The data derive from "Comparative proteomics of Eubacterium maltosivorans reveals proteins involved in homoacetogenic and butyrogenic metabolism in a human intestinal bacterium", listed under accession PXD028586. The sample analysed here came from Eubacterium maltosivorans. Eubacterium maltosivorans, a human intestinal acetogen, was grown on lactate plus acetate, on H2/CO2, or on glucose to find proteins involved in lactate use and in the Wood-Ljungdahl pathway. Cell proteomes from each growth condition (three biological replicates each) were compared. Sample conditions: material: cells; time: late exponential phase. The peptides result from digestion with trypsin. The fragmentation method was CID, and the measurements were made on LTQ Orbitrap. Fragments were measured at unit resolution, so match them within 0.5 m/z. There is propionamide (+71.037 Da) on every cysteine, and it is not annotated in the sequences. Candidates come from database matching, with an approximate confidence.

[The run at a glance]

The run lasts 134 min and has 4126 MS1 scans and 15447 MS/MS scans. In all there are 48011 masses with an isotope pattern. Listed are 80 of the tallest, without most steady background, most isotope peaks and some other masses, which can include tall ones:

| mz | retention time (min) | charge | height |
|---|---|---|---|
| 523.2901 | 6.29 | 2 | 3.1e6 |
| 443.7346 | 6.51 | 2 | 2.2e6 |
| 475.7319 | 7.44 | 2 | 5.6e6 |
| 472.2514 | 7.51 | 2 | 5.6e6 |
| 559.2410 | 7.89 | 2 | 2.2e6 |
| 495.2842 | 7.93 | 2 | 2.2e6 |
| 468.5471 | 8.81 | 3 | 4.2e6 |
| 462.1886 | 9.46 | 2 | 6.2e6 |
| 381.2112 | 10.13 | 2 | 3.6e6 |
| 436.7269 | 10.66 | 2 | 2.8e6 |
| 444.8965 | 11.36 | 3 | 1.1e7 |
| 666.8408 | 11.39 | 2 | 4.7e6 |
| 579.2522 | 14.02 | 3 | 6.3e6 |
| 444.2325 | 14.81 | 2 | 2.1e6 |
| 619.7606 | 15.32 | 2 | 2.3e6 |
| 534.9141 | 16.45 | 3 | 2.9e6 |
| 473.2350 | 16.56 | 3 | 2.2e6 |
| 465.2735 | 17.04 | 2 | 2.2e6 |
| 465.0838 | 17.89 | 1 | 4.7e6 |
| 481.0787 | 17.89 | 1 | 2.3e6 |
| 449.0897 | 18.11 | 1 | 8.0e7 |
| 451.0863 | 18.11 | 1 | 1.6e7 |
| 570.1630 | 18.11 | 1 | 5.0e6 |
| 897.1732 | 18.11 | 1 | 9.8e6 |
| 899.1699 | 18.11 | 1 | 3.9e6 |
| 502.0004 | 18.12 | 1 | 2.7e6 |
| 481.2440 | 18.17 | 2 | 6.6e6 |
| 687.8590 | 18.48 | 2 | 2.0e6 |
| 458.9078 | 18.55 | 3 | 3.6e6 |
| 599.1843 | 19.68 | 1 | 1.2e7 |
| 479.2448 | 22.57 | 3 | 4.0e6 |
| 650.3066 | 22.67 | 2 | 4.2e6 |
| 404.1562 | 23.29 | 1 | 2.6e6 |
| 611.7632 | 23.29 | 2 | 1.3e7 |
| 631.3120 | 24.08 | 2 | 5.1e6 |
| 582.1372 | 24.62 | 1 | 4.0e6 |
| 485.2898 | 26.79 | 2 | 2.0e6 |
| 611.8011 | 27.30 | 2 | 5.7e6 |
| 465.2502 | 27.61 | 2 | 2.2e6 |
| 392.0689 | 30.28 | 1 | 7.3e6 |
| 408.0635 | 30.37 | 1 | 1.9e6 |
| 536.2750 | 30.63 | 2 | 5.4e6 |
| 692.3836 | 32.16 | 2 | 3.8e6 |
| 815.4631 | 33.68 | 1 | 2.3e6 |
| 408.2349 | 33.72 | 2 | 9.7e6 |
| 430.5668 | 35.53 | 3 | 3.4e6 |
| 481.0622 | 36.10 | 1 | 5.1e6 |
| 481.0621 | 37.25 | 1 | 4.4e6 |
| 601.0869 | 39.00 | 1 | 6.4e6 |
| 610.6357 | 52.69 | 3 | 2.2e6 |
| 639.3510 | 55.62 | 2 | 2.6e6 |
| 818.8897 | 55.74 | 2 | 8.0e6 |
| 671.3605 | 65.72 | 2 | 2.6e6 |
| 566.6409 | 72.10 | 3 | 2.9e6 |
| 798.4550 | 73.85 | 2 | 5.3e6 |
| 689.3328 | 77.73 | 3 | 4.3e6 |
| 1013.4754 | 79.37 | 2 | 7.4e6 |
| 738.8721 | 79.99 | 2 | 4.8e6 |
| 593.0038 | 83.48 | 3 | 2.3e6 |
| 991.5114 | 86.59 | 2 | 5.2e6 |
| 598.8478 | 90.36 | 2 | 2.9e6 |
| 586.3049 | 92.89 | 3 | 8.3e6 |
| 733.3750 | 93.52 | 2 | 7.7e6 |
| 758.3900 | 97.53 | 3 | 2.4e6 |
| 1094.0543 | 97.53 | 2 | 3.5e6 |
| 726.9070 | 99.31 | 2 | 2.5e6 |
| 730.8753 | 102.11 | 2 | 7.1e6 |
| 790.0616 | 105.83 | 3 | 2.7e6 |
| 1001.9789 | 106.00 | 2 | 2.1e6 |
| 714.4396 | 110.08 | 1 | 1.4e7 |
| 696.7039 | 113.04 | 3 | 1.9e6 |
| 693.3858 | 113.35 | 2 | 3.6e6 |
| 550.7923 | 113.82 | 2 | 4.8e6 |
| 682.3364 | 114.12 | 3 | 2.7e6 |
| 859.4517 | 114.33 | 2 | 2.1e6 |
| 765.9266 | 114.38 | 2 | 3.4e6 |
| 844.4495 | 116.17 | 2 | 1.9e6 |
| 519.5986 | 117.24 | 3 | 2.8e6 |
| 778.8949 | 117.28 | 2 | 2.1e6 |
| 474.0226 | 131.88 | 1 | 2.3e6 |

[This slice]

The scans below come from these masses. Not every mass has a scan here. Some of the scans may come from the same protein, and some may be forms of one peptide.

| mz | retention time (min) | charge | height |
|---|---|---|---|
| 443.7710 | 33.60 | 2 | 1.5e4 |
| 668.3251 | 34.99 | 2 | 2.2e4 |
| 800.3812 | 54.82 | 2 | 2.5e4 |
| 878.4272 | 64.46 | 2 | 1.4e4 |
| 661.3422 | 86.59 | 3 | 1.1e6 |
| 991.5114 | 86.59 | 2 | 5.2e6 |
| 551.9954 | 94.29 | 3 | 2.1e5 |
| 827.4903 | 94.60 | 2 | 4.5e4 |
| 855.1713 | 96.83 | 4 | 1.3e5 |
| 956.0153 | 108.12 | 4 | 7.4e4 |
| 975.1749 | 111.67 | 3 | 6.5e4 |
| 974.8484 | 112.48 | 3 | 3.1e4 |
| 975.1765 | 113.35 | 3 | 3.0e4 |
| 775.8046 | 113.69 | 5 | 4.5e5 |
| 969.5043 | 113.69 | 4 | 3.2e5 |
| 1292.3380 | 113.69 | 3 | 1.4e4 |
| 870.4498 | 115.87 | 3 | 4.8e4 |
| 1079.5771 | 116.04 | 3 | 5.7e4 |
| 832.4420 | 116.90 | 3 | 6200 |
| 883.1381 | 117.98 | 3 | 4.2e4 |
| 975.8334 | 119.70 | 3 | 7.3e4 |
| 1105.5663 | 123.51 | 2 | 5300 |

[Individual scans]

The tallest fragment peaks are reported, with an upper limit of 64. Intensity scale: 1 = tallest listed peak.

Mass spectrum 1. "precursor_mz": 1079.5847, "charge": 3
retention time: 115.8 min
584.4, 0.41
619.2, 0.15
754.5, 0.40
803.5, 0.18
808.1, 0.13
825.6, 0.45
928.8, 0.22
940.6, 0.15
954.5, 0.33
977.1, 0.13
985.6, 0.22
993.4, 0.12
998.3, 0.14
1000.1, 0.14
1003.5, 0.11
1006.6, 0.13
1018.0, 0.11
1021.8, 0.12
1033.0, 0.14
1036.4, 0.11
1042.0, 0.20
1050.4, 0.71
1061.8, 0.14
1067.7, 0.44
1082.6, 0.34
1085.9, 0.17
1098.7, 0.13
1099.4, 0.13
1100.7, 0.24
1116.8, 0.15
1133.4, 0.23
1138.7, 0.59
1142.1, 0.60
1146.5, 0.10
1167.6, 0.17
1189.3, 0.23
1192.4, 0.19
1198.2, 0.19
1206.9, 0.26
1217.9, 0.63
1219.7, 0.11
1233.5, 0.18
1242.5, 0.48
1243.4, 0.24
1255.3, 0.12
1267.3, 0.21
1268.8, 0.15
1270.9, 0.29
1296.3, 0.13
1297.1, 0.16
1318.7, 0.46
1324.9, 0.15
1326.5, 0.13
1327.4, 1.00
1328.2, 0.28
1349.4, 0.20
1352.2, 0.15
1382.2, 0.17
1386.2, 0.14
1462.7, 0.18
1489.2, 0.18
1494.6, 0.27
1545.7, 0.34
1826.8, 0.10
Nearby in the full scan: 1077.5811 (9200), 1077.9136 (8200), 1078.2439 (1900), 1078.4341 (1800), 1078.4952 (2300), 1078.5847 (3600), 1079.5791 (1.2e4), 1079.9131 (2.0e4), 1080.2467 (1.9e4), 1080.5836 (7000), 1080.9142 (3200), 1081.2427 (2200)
Annotated peaks:
584.4  y5
754.5  y7
803.5  b8 or y15-H2O^2
825.6  y8
928.8  b17^2
954.5  y9
985.6  b18^2
993.4  b28^3
1050.4  b19^2
1067.7  y10
1085.9  b20^2
1138.7  y11
1142.1  b21^2
1206.9  b22^2
1217.9  y22^2
1242.5  b23^2
1267.3  y23^2
1270.9  b24^2
1327.4  b25^2
1462.7  y27^2
1489.2  b28^2
1494.6  y14
1545.7  b29^2
Likeliest peptide: ALKYNGGVPKDELNNENLEALEAGLPNLLK (secure, 99%)

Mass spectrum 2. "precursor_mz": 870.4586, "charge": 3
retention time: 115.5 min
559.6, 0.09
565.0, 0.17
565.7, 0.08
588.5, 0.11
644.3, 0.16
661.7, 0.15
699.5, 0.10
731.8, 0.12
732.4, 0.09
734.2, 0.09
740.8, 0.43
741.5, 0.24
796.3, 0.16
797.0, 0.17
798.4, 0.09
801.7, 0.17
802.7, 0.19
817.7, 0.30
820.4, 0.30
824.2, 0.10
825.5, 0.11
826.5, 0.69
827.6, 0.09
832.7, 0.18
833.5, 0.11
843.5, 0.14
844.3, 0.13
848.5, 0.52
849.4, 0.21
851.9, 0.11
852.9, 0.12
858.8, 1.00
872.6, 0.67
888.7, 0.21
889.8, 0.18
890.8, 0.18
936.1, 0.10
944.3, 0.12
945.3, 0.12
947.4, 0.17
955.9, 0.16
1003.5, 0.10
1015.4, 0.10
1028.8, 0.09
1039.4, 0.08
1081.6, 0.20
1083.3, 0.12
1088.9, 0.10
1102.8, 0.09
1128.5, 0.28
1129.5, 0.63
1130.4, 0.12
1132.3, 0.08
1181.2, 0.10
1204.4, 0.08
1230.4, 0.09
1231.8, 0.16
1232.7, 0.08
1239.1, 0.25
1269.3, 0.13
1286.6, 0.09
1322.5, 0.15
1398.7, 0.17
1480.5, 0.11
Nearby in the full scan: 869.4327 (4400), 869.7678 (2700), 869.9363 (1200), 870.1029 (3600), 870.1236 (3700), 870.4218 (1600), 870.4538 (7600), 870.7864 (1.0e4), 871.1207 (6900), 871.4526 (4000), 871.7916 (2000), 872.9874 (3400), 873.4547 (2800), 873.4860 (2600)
Annotated peaks:
565.7  y11^2
644.3  y13^2
699.5  y7
740.8  b14^2
798.4  y8
826.5  b24^3
945.3  y9
1015.4  y10-NH3 or b19-H2O^2
1081.6  b21^2
1129.5  y11
1130.4  y11 13C
1230.4  y12 or b24-H2O^2
Likeliest peptide: DALKPNLVQTLEGTPSFVHGGPFAN (probable, 90%)

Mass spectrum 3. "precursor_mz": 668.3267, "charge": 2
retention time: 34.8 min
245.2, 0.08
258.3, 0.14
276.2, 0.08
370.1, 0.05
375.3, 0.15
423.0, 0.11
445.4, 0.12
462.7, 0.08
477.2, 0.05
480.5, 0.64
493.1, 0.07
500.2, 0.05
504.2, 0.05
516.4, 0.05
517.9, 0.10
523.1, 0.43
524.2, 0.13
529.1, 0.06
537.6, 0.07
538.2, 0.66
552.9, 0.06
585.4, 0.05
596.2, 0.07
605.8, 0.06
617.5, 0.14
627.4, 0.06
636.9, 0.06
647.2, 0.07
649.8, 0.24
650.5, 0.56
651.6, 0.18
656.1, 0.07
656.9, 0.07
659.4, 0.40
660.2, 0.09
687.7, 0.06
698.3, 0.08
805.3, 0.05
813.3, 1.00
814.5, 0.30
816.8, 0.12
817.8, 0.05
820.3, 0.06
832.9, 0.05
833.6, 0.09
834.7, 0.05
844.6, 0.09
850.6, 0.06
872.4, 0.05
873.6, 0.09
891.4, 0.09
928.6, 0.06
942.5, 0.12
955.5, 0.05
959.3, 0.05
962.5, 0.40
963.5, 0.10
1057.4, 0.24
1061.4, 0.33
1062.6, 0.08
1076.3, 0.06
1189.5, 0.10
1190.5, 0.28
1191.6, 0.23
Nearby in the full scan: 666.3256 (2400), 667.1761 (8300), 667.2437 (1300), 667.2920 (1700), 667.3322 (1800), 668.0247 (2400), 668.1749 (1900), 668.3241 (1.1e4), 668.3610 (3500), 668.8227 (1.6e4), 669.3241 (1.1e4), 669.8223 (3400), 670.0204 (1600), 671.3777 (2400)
Annotated peaks:
370.1  y3-H2O
445.4  y4
462.7  y9-H2O^2
516.4  y5
523.1  b4
524.2  b4 13C
617.5  y6
659.4  parent-H2O^2
698.3  y7-H2O
813.3  y8
814.5  y8 13C
820.3  b7
873.6  b8-H2O
891.4  b8
942.5  y9
1057.4  y10
1076.3  b10
1189.5  b11
Likeliest peptide: YDDEPVTAGQLK (secure, 99%)

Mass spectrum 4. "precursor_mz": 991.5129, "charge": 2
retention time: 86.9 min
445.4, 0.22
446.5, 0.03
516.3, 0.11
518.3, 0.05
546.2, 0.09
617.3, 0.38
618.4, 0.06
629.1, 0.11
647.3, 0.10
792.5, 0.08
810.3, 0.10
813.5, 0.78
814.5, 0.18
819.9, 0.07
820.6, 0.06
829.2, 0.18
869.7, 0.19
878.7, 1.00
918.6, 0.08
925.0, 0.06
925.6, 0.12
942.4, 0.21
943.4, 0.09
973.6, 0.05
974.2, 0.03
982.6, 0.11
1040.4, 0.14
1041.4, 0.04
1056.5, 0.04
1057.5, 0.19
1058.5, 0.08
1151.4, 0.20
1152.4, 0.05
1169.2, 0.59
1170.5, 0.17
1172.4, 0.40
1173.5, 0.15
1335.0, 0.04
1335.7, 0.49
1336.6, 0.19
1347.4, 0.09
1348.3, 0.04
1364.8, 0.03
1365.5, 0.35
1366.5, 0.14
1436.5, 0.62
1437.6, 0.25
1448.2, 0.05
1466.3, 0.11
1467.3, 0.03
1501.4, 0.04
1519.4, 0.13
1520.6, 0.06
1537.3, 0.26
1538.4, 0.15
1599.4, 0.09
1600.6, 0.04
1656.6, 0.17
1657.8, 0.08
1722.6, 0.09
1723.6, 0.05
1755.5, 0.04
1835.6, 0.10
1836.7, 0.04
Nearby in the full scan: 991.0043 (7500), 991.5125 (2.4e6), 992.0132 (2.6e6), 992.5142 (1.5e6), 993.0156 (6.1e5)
Compared with scan 3, the neutral mass is about 646.37 Da heavier. Recurring here: scan 3's y4, y5, y6, y8, y9 and y10. Moved by the same mass: that scan's b4 to 1169.2 (b10 here), b10 to 1722.6 (b16 here), b11 to 1835.6 (b17 here).
Annotated peaks:
445.4  y4
446.5  y4 13C
516.3  y5
518.3  a5
546.2  b5
617.3  y6
618.4  y6 13C
629.1  b6-H2O
647.3  b6
792.5  b7-H2O
810.3  b7
813.5  y8
814.5  y8 13C
819.9  y15-H2O^2
829.2  y15^2
878.7  y16^2
925.6  b8 or y9-NH3
942.4  y9
943.4  y9 13C
982.6  parent-H2O^2
1040.4  b9
1041.4  b9 13C
1057.5  y10
1058.5  y10 13C
1151.4  b10-H2O
1152.4  b10-H2O 13C
1169.2  b10
1172.4  y11
1173.5  y11 13C
1335.7  y12
1336.6  y12 13C
1347.4  b12-H2O
1348.3  b12-H2O 13C
1365.5  b12
1366.5  b12 13C
1436.5  y13
1437.6  y13 13C
1599.4  y14
1600.6  y14 13C
1656.6  y15
1657.8  y15 13C
1722.6  b16
1723.6  b16 13C
1835.6  b17
1836.7  b17 13C
Likeliest peptide: IIVGYTYDDEPVTAGQLK (secure, 99%)

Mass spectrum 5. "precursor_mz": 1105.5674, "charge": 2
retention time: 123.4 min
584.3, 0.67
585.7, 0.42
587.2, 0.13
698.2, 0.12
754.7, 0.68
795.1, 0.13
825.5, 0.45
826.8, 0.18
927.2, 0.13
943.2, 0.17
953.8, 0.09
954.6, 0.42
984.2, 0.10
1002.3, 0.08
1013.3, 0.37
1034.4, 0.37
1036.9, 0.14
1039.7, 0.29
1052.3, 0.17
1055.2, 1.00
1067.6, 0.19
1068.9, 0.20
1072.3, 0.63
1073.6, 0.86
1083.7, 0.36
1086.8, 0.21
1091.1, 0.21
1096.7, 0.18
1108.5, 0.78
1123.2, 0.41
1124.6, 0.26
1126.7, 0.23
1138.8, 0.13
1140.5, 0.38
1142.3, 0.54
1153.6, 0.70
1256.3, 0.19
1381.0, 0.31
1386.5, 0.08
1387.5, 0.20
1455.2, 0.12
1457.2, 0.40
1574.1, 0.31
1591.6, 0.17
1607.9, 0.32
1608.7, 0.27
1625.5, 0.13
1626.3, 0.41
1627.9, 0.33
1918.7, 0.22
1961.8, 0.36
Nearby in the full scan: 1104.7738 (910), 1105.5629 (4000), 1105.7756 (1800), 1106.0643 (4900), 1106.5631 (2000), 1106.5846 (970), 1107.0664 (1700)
Annotated peaks:
584.3  y5
587.2  b5
698.2  b6-H2O
754.7  y7
825.5  y8
927.2  y17^2
943.2  b8
954.6  y9
1067.6  y10
1072.3  b9
1096.7  parent-H2O^2
1138.8  y11
1381.0  y13
Likeliest peptide: DELNN[+0.9840]ENLEALEAGLPNLLK (uncertain, 50%) / DELNNEN[+0.9840]LEALEAGLPNLLK (outside chance, 25%) / DELN[+0.9840]NENLEALEAGLPNLLK (outside chance, 20%)
Too few site-determining ions to place the modification firmly.

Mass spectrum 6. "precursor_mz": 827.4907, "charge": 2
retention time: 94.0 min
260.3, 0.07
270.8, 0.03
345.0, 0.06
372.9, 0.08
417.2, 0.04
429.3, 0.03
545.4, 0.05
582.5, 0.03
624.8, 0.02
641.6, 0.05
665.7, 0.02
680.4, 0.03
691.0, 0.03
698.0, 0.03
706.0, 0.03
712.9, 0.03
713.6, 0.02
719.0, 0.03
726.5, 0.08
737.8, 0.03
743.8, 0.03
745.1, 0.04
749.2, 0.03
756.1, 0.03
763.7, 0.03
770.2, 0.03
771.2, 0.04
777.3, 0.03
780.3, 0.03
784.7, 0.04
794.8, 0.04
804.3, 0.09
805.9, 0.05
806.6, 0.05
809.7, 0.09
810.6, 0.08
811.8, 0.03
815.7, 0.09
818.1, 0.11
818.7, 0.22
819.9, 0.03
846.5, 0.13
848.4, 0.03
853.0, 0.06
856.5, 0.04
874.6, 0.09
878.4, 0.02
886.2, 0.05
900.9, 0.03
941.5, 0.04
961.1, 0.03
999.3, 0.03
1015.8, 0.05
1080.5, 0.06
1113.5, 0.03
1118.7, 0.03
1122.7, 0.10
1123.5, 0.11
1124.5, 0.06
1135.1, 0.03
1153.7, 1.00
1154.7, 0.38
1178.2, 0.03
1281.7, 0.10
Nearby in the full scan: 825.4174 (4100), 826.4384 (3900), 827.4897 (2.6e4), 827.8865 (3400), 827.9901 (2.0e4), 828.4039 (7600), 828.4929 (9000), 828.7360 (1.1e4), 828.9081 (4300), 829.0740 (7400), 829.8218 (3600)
Annotated peaks:
545.4  y5
818.7  parent-H2O^2
941.5  y9
1153.7  y11
1154.7  y11 13C
1281.7  y12
Likeliest peptide: MAGLKPDAVIIVATVR (secure, 99%)

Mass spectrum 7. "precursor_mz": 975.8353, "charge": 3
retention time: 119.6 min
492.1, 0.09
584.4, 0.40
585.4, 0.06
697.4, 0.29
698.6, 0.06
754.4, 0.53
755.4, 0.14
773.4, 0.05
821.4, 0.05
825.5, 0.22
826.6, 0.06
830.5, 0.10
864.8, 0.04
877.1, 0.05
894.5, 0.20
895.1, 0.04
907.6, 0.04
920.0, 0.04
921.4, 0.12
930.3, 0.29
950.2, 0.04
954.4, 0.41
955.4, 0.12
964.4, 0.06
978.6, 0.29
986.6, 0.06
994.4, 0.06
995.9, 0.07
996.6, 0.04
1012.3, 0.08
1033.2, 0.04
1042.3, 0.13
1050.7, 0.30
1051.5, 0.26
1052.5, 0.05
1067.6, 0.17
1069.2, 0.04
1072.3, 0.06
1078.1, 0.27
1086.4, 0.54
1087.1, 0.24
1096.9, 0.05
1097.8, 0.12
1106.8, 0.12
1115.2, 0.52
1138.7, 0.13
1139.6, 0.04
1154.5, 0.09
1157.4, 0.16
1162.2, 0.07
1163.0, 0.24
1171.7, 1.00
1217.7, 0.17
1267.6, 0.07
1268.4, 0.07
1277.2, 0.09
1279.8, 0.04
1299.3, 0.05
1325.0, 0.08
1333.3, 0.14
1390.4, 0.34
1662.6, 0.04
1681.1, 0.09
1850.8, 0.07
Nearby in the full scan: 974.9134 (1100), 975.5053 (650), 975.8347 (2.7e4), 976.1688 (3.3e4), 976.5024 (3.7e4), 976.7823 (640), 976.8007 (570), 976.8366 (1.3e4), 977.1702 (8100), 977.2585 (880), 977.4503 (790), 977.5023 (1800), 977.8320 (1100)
Relative to scan 1, this peptide measures about 311.25 Da lighter. Recurring here: scan 1's y5, y7, y8, y9, y10, y11 and y22^2. Moved by the same mass, divided by the ion's charge: that scan's b17^2 to 773.4 (b14^2 here), b19^2 to 894.5 (b16^2 here), b20^2 to 930.3 (b17^2 here), b21^2 to 986.6 (b18^2 here), b23^2 to 1086.4 (b20^2 here).
Annotated peaks:
492.1  b5
584.4  y5
585.4  y5 13C
697.4  y6
754.4  y7
755.4  y7 13C
773.4  b14^2
825.5  y8
826.6  y8 13C
894.5  b16^2
930.3  b17^2
954.4  y9
955.4  y9 13C
986.6  b18^2
1042.3  b19-H2O^2 or b19-NH3^2
1050.7  b19^2
1067.6  y10
1086.4  b20^2
1115.2  b21^2
1138.7  y11
1139.6  y11 13C
1163.0  b22-NH3^2 or b22-H2O^2
1171.7  b22^2
1217.7  y22^2
1277.2  b24^2
1325.0  b25-NH3^2 or b25-H2O^2
1390.4  b26^2
Likeliest peptide: YN[+0.9840]GGVPKDELNNENLEALEAGLPNLLK (probable, 90%)

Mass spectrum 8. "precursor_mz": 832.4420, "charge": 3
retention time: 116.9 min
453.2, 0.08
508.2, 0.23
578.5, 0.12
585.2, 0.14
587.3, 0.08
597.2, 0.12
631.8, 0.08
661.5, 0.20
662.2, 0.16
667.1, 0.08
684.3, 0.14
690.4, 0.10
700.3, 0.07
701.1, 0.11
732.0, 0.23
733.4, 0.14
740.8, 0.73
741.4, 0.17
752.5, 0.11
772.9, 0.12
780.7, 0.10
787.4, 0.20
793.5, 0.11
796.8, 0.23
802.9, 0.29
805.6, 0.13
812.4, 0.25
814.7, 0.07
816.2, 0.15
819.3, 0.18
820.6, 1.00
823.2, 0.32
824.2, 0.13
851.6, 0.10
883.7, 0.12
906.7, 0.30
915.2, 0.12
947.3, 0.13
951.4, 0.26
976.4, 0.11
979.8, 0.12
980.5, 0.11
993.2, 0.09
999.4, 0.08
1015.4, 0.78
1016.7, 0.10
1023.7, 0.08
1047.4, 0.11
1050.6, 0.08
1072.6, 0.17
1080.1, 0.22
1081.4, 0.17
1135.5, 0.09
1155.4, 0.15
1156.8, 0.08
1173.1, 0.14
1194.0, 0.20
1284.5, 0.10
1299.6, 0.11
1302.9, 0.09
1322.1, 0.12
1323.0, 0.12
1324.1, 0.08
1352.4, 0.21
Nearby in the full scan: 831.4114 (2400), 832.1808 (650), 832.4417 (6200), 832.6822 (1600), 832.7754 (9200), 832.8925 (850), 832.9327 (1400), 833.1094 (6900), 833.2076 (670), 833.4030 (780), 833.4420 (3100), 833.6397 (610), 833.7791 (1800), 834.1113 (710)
Relative to scan 2, the neutral mass is about 114.05 Da lighter. Shared peaks include that scan's b14^2 and b21^2. Shifted by that mass, divided by the ion's charge: scan 2's y7 to 585.2 (y6 here), y8 to 684.3 (y7 here), y11 to 1015.4 (y10 here), y13^2 to 587.3 (y12^2 here).
Annotated peaks:
508.2  b5-NH3 or y10^2
585.2  y6
587.3  y12^2
684.3  y7
690.4  b13^2
740.8  b14^2
752.5  b7
823.2  y16^2
851.6  b8
906.7  b17^2
1015.4  y10
1081.4  b21^2
1155.4  y22^2
Likeliest peptide: DALKPNLVQTLEGTPSFVHGGPFA (secure, 99%)

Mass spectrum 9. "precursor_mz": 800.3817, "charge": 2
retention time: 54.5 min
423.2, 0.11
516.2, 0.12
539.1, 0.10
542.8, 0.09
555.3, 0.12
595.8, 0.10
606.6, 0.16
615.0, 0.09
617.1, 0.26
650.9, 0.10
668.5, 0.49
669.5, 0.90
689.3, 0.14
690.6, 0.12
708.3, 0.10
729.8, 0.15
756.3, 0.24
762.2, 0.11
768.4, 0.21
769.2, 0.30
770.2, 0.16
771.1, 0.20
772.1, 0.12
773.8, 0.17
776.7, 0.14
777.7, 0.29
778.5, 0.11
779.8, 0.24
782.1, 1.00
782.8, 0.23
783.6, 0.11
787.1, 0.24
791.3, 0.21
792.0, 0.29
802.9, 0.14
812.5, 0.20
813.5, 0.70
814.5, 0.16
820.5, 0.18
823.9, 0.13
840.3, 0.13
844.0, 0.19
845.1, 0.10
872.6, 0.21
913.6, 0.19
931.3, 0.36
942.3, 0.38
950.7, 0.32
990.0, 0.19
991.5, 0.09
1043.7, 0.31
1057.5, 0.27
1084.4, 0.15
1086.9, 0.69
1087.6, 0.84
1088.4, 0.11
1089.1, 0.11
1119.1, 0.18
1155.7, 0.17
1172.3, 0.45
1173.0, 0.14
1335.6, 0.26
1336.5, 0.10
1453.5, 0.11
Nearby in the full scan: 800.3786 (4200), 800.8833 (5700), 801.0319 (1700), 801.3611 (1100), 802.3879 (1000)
Relative to scan 3, the neutral mass is about 264.11 Da heavier. Recurring here: that scan's y5, y6, y8, y9 and y10. Moved by the same mass: scan 3's b4 to 787.1 (b6 here), b7 to 1084.4 (b9 here), b11 to 1453.5 (b13 here).
Annotated peaks:
516.2  y5
617.1  y6
668.5  y12^2
769.2  b6-H2O
770.2  b6-H2O 13C
787.1  b6
791.3  parent-H2O^2
813.5  y8
814.5  y8 13C
942.3  y9
1057.5  y10
1084.4  b9
1172.3  y11
1335.6  y12
1336.5  y12 13C
1453.5  b13
Likeliest peptide: YTYDDEPVTAGQLK (secure, 99%)

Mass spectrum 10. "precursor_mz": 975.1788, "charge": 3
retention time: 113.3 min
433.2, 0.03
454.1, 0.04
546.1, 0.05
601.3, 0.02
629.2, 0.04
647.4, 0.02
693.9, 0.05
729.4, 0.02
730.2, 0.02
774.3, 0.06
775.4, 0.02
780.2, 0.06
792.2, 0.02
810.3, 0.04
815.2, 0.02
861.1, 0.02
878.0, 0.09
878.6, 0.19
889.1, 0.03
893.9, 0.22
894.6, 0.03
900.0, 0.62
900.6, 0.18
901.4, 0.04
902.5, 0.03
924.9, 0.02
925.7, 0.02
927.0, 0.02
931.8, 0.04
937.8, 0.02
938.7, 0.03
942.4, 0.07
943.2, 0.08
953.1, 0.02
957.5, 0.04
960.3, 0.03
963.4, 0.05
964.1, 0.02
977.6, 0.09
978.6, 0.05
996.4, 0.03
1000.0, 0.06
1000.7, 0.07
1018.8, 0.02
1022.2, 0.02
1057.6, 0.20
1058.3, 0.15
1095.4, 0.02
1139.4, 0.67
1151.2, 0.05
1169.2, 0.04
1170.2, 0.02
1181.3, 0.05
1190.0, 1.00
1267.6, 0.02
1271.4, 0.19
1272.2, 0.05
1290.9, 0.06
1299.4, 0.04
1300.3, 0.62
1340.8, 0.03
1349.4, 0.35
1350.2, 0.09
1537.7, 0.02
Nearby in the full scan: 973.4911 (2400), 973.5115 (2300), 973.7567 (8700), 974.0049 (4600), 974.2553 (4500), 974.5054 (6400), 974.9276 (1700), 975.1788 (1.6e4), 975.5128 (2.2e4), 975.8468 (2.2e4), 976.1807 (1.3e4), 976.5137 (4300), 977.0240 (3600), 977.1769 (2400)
Annotated peaks:
647.4  b6
693.9  y14^2
729.4  y15^2
774.3  y8
775.4  y8 13C
780.2  y16^2
878.0  y18^2
893.9  y26-H2O^3
900.0  y26^3
1000.0  y20^2
1057.6  y21^2
1139.4  y22^2 or b22^2
1190.0  y23^2
1271.4  y24^2
1349.4  y26^2
1537.7  b14
Likeliest peptide: IIVGYTYDDEPVTAGQLKAN[+0.9840]GAMAALLK (probable, 85%)

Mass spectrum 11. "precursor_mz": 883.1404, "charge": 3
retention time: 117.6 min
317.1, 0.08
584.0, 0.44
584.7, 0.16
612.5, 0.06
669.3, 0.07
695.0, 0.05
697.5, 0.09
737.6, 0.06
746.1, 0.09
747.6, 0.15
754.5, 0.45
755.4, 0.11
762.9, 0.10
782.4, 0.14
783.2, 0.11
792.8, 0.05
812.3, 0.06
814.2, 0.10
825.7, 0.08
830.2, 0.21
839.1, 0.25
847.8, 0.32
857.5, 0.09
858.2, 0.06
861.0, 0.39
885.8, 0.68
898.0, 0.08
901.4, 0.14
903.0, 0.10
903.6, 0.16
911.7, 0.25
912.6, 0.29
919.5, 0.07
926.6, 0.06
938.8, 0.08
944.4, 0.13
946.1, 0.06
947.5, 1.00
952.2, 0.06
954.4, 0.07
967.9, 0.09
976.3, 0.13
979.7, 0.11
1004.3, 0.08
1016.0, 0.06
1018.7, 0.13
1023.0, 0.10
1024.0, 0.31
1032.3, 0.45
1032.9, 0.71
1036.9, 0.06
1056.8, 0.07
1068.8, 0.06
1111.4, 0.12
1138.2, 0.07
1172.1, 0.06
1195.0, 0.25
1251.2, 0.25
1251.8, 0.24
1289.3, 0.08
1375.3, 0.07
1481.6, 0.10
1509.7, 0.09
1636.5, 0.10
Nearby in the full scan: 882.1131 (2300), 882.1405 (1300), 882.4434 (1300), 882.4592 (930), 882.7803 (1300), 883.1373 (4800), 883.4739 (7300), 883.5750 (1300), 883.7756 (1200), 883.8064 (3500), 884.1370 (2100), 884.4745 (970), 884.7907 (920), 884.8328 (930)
Compared with scan 1, this peptide measures about 589.33 Da lighter. Shared peaks include scan 1's y5, y7 and y9. Moved by the same mass, divided by the ion's charge: that scan's b21^2 to 847.8 (b16^2 here), b23^2 to 947.5 (b18^2 here), b24^2 to 976.3 (b19^2 here), b25^2 to 1032.9 (b20^2 here), b29^2 to 1251.2 (b24^2 here).
Annotated peaks:
584.0  y5
697.5  y6
746.1  b14-H2O^2
754.5  y7
847.8  b16^2
903.0  b17-H2O^2
911.7  b17^2
926.6  y17^2
947.5  b18^2
954.4  y9
976.3  b19^2
1032.9  b20^2
1138.2  b22^2
1195.0  b23^2
1251.2  b24^2
1509.7  b14
Likeliest peptide: GGVPKDELNNENLEALEAGLPNLLK (probable, 90%)

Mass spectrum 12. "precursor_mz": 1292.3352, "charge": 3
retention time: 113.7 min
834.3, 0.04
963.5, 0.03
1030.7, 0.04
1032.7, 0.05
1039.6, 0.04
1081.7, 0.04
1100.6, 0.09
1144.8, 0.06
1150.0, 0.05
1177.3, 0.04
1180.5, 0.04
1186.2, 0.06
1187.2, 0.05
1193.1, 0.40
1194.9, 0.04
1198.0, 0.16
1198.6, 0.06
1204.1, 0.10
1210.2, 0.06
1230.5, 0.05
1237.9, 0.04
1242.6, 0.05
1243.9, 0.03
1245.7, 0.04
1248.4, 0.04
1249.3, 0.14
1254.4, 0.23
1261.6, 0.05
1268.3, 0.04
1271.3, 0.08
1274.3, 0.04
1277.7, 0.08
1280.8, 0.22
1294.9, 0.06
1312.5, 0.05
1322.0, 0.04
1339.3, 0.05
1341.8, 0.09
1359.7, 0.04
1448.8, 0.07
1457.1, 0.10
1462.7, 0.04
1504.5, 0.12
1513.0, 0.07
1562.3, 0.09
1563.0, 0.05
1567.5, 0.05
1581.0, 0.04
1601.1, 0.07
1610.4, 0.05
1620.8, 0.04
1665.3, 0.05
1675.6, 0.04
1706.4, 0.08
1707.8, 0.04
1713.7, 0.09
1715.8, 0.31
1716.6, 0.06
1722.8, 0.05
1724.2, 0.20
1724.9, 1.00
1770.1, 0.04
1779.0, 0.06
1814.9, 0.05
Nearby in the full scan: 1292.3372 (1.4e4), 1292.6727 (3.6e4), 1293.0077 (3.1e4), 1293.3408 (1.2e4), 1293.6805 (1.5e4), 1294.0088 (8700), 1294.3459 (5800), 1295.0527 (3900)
Annotated peaks:
963.5  y9
1032.7  y20^2
1081.7  b21^2
1100.6  y10
1193.1  y34^3
1198.0  y23^2
1204.1  b23^2 or b35-H2O^3
1254.4  y36^3
1341.8  y26^2
1448.8  y28^2
1457.1  b28^2
1562.3  y30^2
1713.7  y16 or b33-H2O^2
1715.8  y33-H2O^2 or y33-NH3^2
1724.2  y33^2
1779.0  b34^2
Likeliest peptide: DALKPNLVQTLEGTPSFVHGGPFANIAHGCNSVIATK (secure, 99%)

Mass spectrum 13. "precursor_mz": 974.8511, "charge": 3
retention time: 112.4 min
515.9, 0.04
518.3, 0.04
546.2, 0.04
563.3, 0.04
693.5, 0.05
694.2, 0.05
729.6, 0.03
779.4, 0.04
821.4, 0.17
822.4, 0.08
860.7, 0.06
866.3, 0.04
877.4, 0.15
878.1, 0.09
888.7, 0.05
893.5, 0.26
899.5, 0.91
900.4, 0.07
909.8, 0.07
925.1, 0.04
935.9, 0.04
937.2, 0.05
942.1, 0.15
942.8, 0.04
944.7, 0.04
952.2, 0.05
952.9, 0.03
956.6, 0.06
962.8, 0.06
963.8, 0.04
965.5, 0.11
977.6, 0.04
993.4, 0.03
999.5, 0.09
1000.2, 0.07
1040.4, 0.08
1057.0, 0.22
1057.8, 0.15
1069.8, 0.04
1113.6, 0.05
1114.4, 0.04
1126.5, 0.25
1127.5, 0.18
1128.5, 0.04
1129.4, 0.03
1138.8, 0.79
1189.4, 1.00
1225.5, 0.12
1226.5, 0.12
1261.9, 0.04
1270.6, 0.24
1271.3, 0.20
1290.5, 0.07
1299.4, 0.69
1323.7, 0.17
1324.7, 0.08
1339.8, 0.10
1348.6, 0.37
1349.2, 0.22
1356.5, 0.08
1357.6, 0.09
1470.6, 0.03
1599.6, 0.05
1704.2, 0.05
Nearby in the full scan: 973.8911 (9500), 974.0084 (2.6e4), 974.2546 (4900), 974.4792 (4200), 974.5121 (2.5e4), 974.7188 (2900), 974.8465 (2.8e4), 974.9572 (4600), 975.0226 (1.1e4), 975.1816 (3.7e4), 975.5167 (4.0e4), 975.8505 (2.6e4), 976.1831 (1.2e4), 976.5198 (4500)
Relative to scan 4, this peptide measures about 940.52 Da heavier. The peaks in common include that scan's b5 and b9. Moved by the same mass, divided by the ion's charge: scan 4's y15^2 to 1299.4 (y25^2 here), y16^2 to 1348.6 (y26^2 here).
Annotated peaks:
546.2  b5
693.5  y14^2
779.4  y16^2
877.4  y18^2
888.7  y9
899.5  y26^3
942.1  y19^2
999.5  y20^2
1040.4  b9
1057.0  y21^2
1138.8  y22^2
1189.4  y23^2
1270.6  y24^2
1299.4  y25^2
1339.8  y26-H2O^2
1348.6  y26^2
Likeliest peptide: IIVGYTYDDEPVTAGQLKANGAMAALLK (probable, 90%)

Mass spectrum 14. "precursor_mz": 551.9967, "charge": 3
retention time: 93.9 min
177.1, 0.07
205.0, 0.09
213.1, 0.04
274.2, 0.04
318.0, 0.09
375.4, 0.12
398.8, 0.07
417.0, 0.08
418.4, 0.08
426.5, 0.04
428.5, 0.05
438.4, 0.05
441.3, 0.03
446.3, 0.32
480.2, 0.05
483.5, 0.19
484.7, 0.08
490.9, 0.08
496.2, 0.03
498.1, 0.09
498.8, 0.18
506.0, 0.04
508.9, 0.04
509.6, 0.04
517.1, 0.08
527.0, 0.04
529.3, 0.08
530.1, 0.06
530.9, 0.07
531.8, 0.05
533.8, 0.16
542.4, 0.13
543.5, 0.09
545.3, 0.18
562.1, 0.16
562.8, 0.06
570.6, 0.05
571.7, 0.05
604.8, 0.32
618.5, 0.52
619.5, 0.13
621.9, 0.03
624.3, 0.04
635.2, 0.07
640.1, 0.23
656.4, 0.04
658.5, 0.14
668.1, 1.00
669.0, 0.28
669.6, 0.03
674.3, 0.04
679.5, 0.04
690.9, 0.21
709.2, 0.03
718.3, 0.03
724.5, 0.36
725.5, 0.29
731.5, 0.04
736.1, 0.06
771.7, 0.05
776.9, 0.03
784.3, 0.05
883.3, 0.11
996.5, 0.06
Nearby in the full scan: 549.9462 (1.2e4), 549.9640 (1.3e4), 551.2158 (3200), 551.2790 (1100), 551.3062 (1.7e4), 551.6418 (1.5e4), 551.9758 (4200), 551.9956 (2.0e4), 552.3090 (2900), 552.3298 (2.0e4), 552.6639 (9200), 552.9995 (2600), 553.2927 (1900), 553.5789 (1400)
Annotated peaks:
274.2  y2
375.4  y3
446.3  y4
498.8  b10^2
545.3  y5
604.8  b12^2
658.5  y6
690.9  b14^2
771.7  y7
Likeliest peptide: MAGLKPDAVIIVATVR (secure, 99%)

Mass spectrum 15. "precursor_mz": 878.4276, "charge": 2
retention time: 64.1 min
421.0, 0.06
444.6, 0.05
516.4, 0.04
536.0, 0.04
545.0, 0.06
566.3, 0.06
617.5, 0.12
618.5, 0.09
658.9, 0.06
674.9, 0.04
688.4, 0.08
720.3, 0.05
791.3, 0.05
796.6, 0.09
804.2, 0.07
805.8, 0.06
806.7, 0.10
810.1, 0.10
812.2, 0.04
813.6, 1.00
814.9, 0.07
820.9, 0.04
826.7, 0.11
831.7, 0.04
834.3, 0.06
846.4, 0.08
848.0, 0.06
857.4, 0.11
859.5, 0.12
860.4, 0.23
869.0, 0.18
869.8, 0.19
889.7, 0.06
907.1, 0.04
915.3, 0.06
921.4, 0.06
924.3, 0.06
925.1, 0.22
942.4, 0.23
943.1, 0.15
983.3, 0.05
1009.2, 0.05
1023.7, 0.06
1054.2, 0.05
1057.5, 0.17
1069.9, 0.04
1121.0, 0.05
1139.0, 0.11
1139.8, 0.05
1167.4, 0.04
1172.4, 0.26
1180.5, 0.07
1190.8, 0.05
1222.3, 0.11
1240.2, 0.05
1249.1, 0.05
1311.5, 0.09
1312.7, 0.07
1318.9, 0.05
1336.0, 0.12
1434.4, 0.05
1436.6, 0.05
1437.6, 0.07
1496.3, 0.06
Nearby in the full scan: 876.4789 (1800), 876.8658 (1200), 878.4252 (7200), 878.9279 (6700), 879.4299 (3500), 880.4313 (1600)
Compared with scan 9, this peptide measures about 156.09 Da heavier. Shared peaks include that scan's y5, y6, y8, y9, y10 and y11.
Annotated peaks:
421.0  b4
516.4  y5
566.3  b5-H2O
617.5  y6
813.6  y8
915.3  a8
924.3  y9-H2O
942.4  y9
1057.5  y10
1172.4  y11
1222.3  b11-H2O
1311.5  b12
1436.6  y13
Likeliest peptide: VGYTYDDEPVTAGQLK (secure, 99%)

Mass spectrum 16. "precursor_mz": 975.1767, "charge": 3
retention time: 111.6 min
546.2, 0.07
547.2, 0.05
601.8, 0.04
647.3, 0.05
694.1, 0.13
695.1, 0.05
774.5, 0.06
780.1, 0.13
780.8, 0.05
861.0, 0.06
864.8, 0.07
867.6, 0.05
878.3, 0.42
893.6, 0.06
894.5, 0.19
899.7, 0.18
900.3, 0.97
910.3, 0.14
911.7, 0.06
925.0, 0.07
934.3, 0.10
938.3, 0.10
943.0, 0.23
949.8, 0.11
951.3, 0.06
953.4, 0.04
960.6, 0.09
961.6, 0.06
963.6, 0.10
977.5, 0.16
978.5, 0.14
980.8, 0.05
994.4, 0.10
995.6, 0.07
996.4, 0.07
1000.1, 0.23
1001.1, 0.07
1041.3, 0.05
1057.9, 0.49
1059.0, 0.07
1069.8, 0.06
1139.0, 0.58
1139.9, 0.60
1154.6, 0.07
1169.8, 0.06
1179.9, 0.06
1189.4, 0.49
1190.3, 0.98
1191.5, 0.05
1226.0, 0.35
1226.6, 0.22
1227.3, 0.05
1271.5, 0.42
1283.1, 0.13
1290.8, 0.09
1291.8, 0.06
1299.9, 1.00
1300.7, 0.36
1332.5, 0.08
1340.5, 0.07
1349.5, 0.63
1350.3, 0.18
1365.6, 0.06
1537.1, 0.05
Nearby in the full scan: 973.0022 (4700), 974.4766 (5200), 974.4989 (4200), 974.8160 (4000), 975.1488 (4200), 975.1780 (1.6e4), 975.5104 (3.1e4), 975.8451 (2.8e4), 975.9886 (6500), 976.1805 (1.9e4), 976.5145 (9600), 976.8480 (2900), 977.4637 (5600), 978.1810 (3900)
The same precursor as scan 10, but 2 min earlier. Recurring here: scan 10's y8, y14^2, y16^2, y18^2, y20^2, y21^2, y24^2 and y26^2.
Annotated peaks:
546.2  b5
647.3  b6
694.1  y14^2
774.5  y8
780.1  y16^2
878.3  y18^2
943.0  y19^2
960.6  y10
961.6  y10 13C
1000.1  y20^2
1057.9  y21^2
1139.0  y22^2
1139.9  b22^2
1189.4  y23^2
1271.5  y24^2
1290.8  y25-H2O^2
1299.9  y25^2
1332.5  b26^2
1349.5  y26^2
1365.6  b12
Likeliest peptide: IIVGYTYDDEPVTAGQLKAN[+0.9840]GAMAALLK (probable, 90%)

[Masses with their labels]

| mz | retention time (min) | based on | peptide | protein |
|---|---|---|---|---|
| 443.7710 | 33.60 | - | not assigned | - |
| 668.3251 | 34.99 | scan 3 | YDDEPVTAGQLK | fhs |
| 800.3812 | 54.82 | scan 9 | YTYDDEPVTAGQLK | fhs |
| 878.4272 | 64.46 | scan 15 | VGYTYDDEPVTAGQLK | fhs |
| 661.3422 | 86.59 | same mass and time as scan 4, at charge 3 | IIVGYTYDDEPVTAGQLK | fhs |
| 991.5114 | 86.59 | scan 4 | IIVGYTYDDEPVTAGQLK | fhs |
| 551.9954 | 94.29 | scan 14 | MAGLKPDAVIIVATVR | fhs |
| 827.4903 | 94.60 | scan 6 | MAGLKPDAVIIVATVR | fhs |
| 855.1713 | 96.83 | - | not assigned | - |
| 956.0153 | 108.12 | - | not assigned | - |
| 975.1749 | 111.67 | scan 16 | IIVGYTYDDEPVTAGQLKAN[+0.9840]GAMAALLK | fhs |
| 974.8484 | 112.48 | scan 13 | IIVGYTYDDEPVTAGQLKANGAMAALLK | fhs |
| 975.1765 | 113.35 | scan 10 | IIVGYTYDDEPVTAGQLKAN[+0.9840]GAMAALLK | fhs |
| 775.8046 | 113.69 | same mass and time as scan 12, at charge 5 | DALKPNLVQTLEGTPSFVHGGPFANIAHGCNSVIATK | fhs |
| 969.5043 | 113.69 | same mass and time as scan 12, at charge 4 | DALKPNLVQTLEGTPSFVHGGPFANIAHGCNSVIATK | fhs |
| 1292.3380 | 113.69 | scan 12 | DALKPNLVQTLEGTPSFVHGGPFANIAHGCNSVIATK | fhs |
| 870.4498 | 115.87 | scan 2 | DALKPNLVQTLEGTPSFVHGGPFAN | fhs |
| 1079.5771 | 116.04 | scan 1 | ALKYNGGVPKDELNNENLEALEAGLPNLLK | fhs |
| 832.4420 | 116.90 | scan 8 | DALKPNLVQTLEGTPSFVHGGPFA | fhs |
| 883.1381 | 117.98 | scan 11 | GGVPKDELNNENLEALEAGLPNLLK | fhs |
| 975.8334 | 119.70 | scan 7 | YN[+0.9840]GGVPKDELNNENLEALEAGLPNLLK | fhs |
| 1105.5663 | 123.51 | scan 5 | DELNN[+0.9840]ENLEALEAGLPNLLK (site uncertain) | fhs |

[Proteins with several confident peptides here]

- Scans 1, 2, 3, 4, 5, 6, 7, 8, 9, 10, 11, 12, 13, 14, 15 and 16: 13 peptides of Formate--tetrahydrofolate ligase (fhs, A0A4P9C900). These scans cover residues 223-287 and 319-364 of its 559 residues.